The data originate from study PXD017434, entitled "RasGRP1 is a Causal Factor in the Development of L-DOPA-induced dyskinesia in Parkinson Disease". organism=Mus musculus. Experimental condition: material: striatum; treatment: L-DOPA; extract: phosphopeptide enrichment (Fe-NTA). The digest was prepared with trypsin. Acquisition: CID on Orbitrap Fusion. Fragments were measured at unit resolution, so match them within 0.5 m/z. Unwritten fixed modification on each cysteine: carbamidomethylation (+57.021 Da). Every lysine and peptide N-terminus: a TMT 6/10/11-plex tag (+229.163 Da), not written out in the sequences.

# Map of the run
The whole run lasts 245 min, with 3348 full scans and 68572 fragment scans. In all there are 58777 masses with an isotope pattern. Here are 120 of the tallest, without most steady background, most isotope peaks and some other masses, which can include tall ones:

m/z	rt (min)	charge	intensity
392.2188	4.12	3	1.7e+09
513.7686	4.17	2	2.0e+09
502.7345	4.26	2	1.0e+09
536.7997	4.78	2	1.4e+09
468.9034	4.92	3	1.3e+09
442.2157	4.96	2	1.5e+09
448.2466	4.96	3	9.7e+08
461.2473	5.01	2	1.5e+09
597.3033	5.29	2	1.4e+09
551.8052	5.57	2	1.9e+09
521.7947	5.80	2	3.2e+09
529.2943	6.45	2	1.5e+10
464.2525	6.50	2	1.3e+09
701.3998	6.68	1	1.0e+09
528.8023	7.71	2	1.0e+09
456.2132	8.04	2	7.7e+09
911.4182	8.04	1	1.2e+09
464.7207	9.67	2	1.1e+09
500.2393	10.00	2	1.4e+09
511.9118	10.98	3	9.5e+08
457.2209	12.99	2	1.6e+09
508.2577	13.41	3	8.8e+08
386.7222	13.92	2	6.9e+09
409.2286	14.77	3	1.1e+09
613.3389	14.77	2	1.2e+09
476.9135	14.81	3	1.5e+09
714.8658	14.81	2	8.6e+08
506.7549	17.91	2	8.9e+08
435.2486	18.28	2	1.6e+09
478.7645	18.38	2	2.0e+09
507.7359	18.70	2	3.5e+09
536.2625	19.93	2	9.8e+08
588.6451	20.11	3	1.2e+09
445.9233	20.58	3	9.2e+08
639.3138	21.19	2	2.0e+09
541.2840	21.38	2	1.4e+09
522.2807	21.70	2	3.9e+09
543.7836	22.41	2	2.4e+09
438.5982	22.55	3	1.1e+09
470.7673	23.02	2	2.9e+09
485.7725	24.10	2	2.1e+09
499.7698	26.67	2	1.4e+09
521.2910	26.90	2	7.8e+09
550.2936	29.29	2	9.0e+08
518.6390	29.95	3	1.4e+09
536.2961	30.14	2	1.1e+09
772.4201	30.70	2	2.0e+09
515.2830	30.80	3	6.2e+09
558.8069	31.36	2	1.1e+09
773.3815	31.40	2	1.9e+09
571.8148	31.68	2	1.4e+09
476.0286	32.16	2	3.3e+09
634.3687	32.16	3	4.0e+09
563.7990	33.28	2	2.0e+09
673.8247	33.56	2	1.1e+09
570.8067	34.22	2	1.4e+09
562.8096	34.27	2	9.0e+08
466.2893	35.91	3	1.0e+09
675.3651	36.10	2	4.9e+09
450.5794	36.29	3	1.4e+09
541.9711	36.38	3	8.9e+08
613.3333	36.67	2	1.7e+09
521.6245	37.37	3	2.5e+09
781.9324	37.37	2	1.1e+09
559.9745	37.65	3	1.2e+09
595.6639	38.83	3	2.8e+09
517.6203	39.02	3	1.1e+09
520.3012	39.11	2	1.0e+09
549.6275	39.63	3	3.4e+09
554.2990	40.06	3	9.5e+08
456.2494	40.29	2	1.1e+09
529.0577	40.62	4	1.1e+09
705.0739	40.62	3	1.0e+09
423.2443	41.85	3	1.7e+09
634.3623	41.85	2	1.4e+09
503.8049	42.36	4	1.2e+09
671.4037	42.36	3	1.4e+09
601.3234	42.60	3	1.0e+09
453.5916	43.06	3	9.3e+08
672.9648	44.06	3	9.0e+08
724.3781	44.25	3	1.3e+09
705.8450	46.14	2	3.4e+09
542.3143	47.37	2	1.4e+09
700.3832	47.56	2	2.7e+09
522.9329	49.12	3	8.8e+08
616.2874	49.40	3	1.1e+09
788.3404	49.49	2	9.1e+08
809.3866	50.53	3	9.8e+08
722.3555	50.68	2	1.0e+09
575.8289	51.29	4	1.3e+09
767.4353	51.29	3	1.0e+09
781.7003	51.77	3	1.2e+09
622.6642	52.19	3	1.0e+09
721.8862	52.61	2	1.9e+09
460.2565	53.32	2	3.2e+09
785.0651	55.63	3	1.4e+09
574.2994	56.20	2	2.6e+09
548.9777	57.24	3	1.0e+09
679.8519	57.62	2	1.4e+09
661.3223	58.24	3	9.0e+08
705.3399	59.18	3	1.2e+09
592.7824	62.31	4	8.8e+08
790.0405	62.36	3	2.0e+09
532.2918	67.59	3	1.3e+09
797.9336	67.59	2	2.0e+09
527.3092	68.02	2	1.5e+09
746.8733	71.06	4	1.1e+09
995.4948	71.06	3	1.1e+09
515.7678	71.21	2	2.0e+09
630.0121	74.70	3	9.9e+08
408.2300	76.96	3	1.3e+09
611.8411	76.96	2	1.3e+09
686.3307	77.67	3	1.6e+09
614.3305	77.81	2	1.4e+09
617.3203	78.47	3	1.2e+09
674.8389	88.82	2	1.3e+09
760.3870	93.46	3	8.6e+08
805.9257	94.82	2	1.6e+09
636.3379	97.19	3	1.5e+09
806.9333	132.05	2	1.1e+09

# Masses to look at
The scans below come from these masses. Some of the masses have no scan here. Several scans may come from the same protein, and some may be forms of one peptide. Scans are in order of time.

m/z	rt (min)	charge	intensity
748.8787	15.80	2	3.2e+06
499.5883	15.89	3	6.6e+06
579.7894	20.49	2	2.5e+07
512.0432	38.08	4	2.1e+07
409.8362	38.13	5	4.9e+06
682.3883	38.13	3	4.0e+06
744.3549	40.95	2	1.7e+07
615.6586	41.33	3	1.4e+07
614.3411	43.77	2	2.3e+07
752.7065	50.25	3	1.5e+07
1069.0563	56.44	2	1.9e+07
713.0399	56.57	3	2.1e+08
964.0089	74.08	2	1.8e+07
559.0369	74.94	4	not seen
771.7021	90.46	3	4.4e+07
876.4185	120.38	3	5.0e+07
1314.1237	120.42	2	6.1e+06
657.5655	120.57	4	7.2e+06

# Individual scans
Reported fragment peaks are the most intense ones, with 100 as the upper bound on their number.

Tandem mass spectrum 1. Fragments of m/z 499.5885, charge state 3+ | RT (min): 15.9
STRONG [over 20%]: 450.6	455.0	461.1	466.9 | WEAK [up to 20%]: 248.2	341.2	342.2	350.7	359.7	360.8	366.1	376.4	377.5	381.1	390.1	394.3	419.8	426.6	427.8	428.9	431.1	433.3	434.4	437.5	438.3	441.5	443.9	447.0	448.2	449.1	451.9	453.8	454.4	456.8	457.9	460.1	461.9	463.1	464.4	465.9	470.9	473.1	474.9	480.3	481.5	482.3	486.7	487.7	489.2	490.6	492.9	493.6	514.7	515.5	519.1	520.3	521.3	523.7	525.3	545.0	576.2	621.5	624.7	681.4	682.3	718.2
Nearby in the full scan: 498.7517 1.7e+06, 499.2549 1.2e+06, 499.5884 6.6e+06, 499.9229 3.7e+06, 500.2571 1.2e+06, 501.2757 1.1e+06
Explained peaks: y2+ = 433.3, y3+ = 520.3, y5++ = 359.7, b3+ = 525.3, b5-H3PO4+ = 681.4, b5-H3PO4++ = 341.2, b7-H2O++ = 480.3, prec-H3PO4+++ = 466.9, prec-H2O+++ = 493.6, y2+ iso1 = 434.4, y3+ iso1 = 521.3, b5-H3PO4+ iso1 = 682.3
Candidates, best first:
1. HSASS[+79.9663]PTSGK, 90%
2. HSAS[+79.9663]SPTSGK, 10%
The doubt is over which residue is modified.

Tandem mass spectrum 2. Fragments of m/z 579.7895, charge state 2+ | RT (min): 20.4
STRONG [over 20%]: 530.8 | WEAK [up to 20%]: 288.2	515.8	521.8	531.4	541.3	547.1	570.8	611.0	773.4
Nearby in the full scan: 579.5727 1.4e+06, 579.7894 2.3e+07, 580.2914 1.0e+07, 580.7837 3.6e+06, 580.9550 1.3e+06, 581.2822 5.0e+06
Explained peaks: y2+ = 288.2, b6-H3PO4+ = 773.4, prec-H3PO4++ = 530.8, prec-H2O++ = 570.8
Candidates, best first:
1. ATNTS[+79.9663]SLR, 30%
2. ATNTSS[+79.9663]LR, 30%
3. ATNT[+79.9663]SSLR, 20%
4. AT[+79.9663]NTSSLR, 10%
The doubt is over which residue is modified.

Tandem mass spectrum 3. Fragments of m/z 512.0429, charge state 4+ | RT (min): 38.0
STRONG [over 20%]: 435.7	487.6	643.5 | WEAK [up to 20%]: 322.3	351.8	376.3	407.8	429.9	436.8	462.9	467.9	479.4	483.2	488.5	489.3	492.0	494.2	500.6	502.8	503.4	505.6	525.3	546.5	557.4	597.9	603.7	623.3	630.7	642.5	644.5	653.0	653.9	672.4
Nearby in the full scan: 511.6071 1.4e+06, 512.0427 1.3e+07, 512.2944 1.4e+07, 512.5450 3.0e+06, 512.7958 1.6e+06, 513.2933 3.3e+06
Explained peaks: y1+ = 376.3, y4+ = 643.5, y4++ = 322.3, y9++ = 672.4, b2++ = 351.8, b7-H3PO4++ = 653.0, b7-H3PO4+++ = 435.7, prec-H3PO4++++ = 487.6, y4+ iso1 = 644.5
Candidates, best first:
1. KDHRPET[+79.9663]PGIK, 99%

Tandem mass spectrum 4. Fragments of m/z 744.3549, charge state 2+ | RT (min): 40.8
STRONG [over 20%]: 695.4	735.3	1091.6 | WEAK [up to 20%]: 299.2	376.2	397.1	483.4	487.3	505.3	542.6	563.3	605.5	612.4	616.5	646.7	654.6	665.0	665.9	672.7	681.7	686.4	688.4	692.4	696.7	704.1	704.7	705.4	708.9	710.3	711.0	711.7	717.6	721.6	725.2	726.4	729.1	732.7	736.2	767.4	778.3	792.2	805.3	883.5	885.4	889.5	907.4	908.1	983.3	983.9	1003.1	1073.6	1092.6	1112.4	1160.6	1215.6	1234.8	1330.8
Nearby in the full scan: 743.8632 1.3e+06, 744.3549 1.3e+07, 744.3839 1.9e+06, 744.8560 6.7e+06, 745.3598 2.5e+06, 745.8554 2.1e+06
Explained peaks: y1+ = 376.2, y2+ = 505.3, y5+ = 778.3, y8+ = 1091.6, b1+ = 397.1, b4+ = 710.3, b7+ = 983.3, b8+ = 1112.4, y2-H2O+ = 487.3, b3-H2O+ = 563.3, b4-H3PO4+ = 612.4, b4-H2O+ = 692.4, b7-H3PO4+ = 885.4, prec-H3PO4++ = 695.4, prec-H2O++ = 735.3, y8+ iso1 = 1092.6
Candidates, best first:
1. S[+79.9663]PSEGTDEK, 99%

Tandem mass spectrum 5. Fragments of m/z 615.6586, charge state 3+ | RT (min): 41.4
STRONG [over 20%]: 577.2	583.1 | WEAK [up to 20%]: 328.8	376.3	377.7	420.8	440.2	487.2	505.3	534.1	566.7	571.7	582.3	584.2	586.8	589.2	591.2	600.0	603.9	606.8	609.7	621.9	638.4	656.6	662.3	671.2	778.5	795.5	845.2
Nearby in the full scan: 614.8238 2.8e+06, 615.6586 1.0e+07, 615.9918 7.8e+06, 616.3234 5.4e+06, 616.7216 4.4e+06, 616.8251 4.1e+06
Explained peaks: y2+ = 505.3, b5++ = 534.1, b8++ = 671.2, b2-H3PO4++ = 328.8, b4-H3PO4++ = 420.8, prec-H3PO4+++ = 583.1, prec-H2O+++ = 609.7
Candidates, best first:
1. KS[+79.9663]PSEGTDEK, 98%

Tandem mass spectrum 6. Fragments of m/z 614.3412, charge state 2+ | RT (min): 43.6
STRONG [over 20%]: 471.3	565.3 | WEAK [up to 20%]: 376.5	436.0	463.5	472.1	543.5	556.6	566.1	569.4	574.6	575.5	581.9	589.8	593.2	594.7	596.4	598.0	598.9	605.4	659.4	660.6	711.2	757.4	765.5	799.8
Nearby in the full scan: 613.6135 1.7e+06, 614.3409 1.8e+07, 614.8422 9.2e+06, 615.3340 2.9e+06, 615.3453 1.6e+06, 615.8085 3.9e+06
Explained peaks: y2+ = 463.5, y4+ = 659.4, b5+ = 765.5, prec-H3PO4++ = 565.3, prec-H2O++ = 605.4, y4+ iso1 = 660.6
Candidates, best first:
1. TAS[+79.9663]PVSK, 95%
2. T[+79.9663]ASPVSK, 5%
The doubt is over which residue is modified.

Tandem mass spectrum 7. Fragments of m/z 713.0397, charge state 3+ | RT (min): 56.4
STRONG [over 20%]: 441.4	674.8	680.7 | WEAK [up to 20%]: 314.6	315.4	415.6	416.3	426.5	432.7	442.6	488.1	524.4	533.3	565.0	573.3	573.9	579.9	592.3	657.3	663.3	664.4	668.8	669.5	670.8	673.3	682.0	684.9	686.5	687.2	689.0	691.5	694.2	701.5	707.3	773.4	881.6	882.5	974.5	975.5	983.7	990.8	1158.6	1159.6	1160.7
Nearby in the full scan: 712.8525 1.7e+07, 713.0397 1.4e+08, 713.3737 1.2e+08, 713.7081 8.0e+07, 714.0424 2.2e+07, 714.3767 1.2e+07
Explained peaks: y3+ = 592.3, y4+ = 691.5, y7+ = 974.5, y9+ = 1158.6, b5++ = 314.6, b8-H3PO4++ = 441.4, b10-H2O++ = 573.3, prec-H3PO4+++ = 680.7, y7+ iso1 = 975.5, y9+ iso1 = 1159.6
Candidates, best first:
1. AGGGRPSS[+79.9663]PSPSVVSEK, 90%

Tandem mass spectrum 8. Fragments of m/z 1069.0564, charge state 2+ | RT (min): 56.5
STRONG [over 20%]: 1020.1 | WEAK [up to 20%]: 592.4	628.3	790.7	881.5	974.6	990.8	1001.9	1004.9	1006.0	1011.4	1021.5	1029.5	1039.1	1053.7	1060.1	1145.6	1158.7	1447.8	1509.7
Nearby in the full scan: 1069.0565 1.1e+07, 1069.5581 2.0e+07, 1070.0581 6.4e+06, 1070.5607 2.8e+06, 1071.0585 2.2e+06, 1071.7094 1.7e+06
Same neutral mass as scan 7, at another charge and at about the same time. Recurring here: scan 7's y3+, y7+ and y9+.
Explained peaks: y3+ = 592.4, y7+ = 974.6, y9+ = 1158.7, b5+ = 628.3, b8-H3PO4+ = 881.5, b10-H2O+ = 1145.6, b14-H3PO4+ = 1447.8, prec-H3PO4++ = 1020.1
Candidates, best first:
1. AGGGRPSS[+79.9663]PSPSVVSEK, 70%
2. AGGGRPS[+79.9663]SPSPSVVSEK, 15%
The doubt is over which residue is modified.

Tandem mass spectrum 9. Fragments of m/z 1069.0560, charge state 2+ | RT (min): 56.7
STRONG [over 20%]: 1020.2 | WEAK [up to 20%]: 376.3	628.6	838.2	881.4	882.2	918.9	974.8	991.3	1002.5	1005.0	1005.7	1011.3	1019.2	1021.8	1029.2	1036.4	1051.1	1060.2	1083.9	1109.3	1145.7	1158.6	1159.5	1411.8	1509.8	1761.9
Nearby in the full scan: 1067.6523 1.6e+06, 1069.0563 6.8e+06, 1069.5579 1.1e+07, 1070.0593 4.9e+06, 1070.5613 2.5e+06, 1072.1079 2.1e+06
Explained peaks: y1+ = 376.3, y7+ = 974.8, y9+ = 1158.6, y12+ = 1509.8, y12-H3PO4+ = 1411.8, b10-H2O+ = 1145.7, prec-H3PO4++ = 1020.2, prec-H2O++ = 1060.2, y9+ iso1 = 1159.5
Candidates, best first:
1. AGGGRPSS[+79.9663]PSPSVVSEK, 65%
2. AGGGRPS[+79.9663]SPSPSVVSEK, 15%
The doubt is over which residue is modified.

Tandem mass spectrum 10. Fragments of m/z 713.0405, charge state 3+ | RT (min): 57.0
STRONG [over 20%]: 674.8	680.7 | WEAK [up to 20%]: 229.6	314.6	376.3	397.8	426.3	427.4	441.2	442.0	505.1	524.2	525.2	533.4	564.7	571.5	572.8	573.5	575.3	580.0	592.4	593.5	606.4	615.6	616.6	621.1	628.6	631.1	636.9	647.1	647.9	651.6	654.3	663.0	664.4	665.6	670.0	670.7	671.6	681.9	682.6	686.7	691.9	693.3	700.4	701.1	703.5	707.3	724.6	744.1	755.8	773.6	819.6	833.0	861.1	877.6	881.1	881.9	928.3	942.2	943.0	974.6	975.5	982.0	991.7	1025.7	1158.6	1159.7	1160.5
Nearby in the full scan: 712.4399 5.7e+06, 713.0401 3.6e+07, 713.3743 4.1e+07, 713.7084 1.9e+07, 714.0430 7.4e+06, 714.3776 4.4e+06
Explained peaks: y7+ = 974.6, y9+ = 1158.6, y9++ = 580.0, b11++ = 631.1, y10-H2O++ = 654.3, b8-H3PO4++ = 441.2, b10-H2O++ = 573.5, b13-H3PO4++ or b12++ = 674.8, prec-H3PO4+++ = 680.7, y7+ iso1 = 975.5
Candidates, best first:
1. AGGGRPSS[+79.9663]PSPSVVSEK, 75%
2. AGGGRPS[+79.9663]SPSPSVVSEK, 25%
The doubt is over which residue is modified.

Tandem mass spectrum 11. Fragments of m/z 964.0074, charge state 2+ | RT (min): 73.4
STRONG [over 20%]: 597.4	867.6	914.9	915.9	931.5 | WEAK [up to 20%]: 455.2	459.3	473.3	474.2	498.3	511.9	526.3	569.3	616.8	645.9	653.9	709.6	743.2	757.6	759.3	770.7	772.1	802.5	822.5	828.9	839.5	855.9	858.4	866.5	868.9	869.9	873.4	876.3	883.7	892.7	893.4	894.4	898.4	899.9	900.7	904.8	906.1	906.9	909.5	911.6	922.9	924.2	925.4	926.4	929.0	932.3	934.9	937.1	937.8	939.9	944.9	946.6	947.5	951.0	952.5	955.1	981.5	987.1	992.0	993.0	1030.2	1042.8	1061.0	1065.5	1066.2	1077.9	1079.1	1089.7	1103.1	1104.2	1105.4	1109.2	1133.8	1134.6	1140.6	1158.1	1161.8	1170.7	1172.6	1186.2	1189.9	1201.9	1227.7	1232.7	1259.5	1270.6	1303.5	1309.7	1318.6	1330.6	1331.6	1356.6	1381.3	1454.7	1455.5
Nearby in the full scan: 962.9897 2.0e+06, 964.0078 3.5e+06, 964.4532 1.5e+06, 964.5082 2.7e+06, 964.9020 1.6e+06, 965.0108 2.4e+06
Explained peaks: y2+ = 473.3, y6+ = 867.6, y11+ = 1330.6, b4+ = 526.3, b5+ = 597.4, b8+ = 822.5, b9+ = 893.4, y11-H3PO4+ = 1232.7, b13-H3PO4+ = 1227.7, b14-H3PO4+ = 1356.6, a4+ = 498.3, a5+ = 569.3, prec-H3PO4++ = 914.9, prec-H2O++ = 955.1, y2+ iso1 = 474.2, b9+ iso1 = 894.4, y11+ iso1 = 1331.6
Candidates, best first:
1. GPAAAPGAAS[+79.9663]PPAEPK, 99%

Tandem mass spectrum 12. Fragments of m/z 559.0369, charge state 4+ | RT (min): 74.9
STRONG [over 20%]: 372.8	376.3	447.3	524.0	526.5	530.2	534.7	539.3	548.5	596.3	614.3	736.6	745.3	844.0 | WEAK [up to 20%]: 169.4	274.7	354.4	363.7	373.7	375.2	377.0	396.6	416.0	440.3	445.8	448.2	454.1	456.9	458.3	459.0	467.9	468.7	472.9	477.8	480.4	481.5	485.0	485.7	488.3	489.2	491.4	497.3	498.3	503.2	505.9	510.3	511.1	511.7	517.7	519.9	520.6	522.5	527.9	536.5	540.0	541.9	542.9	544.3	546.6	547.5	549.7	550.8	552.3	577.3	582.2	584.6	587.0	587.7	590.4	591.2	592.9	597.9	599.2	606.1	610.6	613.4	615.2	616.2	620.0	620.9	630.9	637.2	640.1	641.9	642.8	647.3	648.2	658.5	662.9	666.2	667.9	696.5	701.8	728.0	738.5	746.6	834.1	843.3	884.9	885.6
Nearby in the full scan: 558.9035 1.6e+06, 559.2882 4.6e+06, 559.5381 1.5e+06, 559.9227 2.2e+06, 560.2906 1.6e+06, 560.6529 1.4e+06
Explained peaks: y1+ = 376.3, y2+ = 447.3, y3+ = 548.5, y3++ = 274.7, y5++ = 372.8, b11++ = 701.8, b12++ = 745.3, b14++ = 843.3, b12-H2O++ = 736.6, prec-H3PO4++++ = 534.7, y2+ iso1 = 448.2, y3+ iso1 = 549.7
Candidates, best first:
1. SHSS[+79.9663]PSLNPDASPVTAK, 60%
2. SHSSPS[+79.9663]LNPDASPVTAK, 20%
3. SHS[+79.9663]SPSLNPDASPVTAK, 10%
4. SHSSPSLNPDAS[+79.9663]PVTAK, 5%
The doubt is over which residue is modified.

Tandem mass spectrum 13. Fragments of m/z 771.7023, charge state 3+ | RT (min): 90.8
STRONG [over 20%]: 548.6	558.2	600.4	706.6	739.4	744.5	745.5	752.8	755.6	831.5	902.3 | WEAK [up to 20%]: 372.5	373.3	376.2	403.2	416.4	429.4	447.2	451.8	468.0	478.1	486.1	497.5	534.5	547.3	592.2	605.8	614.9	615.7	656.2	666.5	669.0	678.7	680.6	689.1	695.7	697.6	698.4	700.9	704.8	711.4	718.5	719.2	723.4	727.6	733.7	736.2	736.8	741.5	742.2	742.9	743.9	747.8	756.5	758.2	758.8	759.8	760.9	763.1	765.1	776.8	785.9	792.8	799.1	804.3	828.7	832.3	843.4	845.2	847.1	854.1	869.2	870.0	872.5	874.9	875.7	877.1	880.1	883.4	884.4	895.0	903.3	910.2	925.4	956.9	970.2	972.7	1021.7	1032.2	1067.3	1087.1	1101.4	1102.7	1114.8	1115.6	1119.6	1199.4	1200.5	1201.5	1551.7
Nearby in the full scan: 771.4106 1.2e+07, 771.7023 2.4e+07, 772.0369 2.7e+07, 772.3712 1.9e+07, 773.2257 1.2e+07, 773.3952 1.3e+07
Explained peaks: y1+ = 376.2, y2+ = 447.2, y3+ = 548.6, y5+ = 744.5, y6+ = 831.5, y7+ = 902.3, y9++ = 558.2, y10++ = 614.9, b8+ = 1199.4, b8++ = 600.4, b10++ = 706.6, b11++ = 742.2, b14++ = 883.4, y5-NH3+ = 727.6, b7-H2O+ = 1067.3, b8-H3PO4+ = 1101.4, b12-H3PO4++ = 736.2, prec-H3PO4+++ = 739.4, y5+ iso1 = 745.5, y7+ iso1 = 903.3, b8+ iso1 = 1200.5
Candidates, best first:
1. SHSS[+79.9663]PS[+79.9663]LNPDASPVTAK, 35%
2. SHS[+79.9663]S[+79.9663]PSLNPDASPVTAK, 30%
3. SHS[+79.9663]SPS[+79.9663]LNPDASPVTAK, 15%
4. S[+79.9663]HSS[+79.9663]PSLNPDASPVTAK, 10%
The doubt is over which residue is modified.

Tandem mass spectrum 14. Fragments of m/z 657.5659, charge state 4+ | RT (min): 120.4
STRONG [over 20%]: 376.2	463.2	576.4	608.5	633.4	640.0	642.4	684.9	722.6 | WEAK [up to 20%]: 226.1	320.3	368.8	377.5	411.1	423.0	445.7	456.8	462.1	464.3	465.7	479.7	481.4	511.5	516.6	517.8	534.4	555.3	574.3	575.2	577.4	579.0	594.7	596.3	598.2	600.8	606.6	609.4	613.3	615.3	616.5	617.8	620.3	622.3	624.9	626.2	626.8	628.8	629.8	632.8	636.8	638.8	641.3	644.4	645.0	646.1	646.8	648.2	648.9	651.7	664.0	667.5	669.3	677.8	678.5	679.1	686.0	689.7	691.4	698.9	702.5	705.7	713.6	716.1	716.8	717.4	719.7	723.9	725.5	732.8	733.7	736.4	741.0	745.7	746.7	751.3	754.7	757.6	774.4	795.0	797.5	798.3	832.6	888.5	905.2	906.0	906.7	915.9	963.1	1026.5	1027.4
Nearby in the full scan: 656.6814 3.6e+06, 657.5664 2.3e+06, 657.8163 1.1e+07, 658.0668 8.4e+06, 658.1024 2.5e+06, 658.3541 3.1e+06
Explained peaks: y1+ = 376.2, y2+ = 463.2, y3+ = 576.4, b7++ = 516.6, b8++ = 574.3, b9++ = 640.0, b11++ = 732.8, b12++ = 797.5, b14++ = 905.2, b16++ = 1026.5, prec-H3PO4++++ = 633.4, y2+ iso1 = 464.3, y3+ iso1 = 577.4
Candidates, best first:
1. SHNAS[+79.9663]IIDMGEESENQLSK, 95%

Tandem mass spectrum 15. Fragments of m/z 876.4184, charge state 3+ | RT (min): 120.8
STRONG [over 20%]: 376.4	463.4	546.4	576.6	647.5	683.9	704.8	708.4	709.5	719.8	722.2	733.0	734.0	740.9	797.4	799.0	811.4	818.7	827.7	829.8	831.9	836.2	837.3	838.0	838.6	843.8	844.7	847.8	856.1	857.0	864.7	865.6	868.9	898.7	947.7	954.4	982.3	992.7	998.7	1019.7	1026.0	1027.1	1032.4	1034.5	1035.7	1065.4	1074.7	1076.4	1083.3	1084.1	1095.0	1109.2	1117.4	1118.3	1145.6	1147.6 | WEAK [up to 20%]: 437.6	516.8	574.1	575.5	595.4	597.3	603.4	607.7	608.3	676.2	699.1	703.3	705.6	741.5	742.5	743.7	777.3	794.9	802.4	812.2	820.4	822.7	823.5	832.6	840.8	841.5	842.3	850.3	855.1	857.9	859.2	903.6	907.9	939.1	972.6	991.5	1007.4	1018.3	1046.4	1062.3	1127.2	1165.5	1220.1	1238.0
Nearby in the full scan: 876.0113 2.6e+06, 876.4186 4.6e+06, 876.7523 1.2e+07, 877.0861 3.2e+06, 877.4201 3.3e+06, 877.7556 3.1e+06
The same neutral mass as scan 14, in a different charge state and at about the same time. Shared peaks include scan 14's b11++, b12++, y1+, y2+ and y3+.
Explained peaks: y1+ = 376.4, y2+ = 463.4, y3+ = 576.6, y5+ = 818.7, y6+ = 947.7, y7+ = 1034.5, y11++ = 740.9, y13++ = 855.1, b7+ = 1032.4, b8+ = 1147.6, b11++ = 733.0, b12++ = 797.4, b17++ = 1083.3, b5-H3PO4+ = 708.4, b11-H3PO4++ = 683.9, prec-H3PO4+++ = 843.8
Candidates, best first:
1. SHNAS[+79.9663]IIDMGEESENQLSK, 95%

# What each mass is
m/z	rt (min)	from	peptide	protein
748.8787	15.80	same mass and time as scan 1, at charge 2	HSASS[+79.9663]PTSGK (site uncertain)	Sh3rf2
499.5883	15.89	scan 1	HSASS[+79.9663]PTSGK (site uncertain)	Sh3rf2
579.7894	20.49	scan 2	ATNTS[+79.9663]SLR (site uncertain)	Sh3rf2
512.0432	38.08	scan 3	KDHRPET[+79.9663]PGIK	Psd3
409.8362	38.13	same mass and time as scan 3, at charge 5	KDHRPET[+79.9663]PGIK	Psd3
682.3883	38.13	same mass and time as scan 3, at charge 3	KDHRPET[+79.9663]PGIK	Psd3
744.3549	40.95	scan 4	S[+79.9663]PSEGTDEK	Psd3
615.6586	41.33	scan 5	KS[+79.9663]PSEGTDEK	Psd3
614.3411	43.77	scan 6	TAS[+79.9663]PVSK (site uncertain)	Psd3
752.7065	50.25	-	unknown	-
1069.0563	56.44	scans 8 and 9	AGGGRPSS[+79.9663]PSPSVVSEK (site uncertain)	Cadps
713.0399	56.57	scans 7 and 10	AGGGRPSS[+79.9663]PSPSVVSEK	Cadps
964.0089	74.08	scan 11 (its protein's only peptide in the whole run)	GPAAAPGAAS[+79.9663]PPAEPK	Ubqln2 (rests on one peptide)
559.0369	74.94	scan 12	SHSS[+79.9663]PSLNPDASPVTAK (site uncertain)	Psd3
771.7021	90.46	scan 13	SHSS[+79.9663]PS[+79.9663]LNPDASPVTAK (site uncertain)	Psd3
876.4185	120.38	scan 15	SHNAS[+79.9663]IIDMGEESENQLSK	Cadps
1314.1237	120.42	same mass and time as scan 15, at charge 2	SHNAS[+79.9663]IIDMGEESENQLSK	Cadps
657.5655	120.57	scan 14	SHNAS[+79.9663]IIDMGEESENQLSK	Cadps

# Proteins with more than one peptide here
- Scans 1 and 2: 2 peptides of E3 ubiquitin-protein ligase SH3RF2 (Sh3rf2, Q8BZT2). These scans cover residues 281-288 and 661-670 of its 735 residues.
- Scans 3, 4, 5, 6, 12 and 13: 5 peptides of PH and SEC7 domain-containing protein 3 (Psd3, Q2PFD7). These scans cover residues 314-320, 736-745, 998-1014 and 1023-1033 of its 1037 residues.
- Scans 7, 8, 9, 10, 14 and 15: 2 peptides of Calcium-dependent secretion activator 1 (Cadps, Q80TJ1). These scans cover residues 82-98 and 371-389 of its 1355 residues.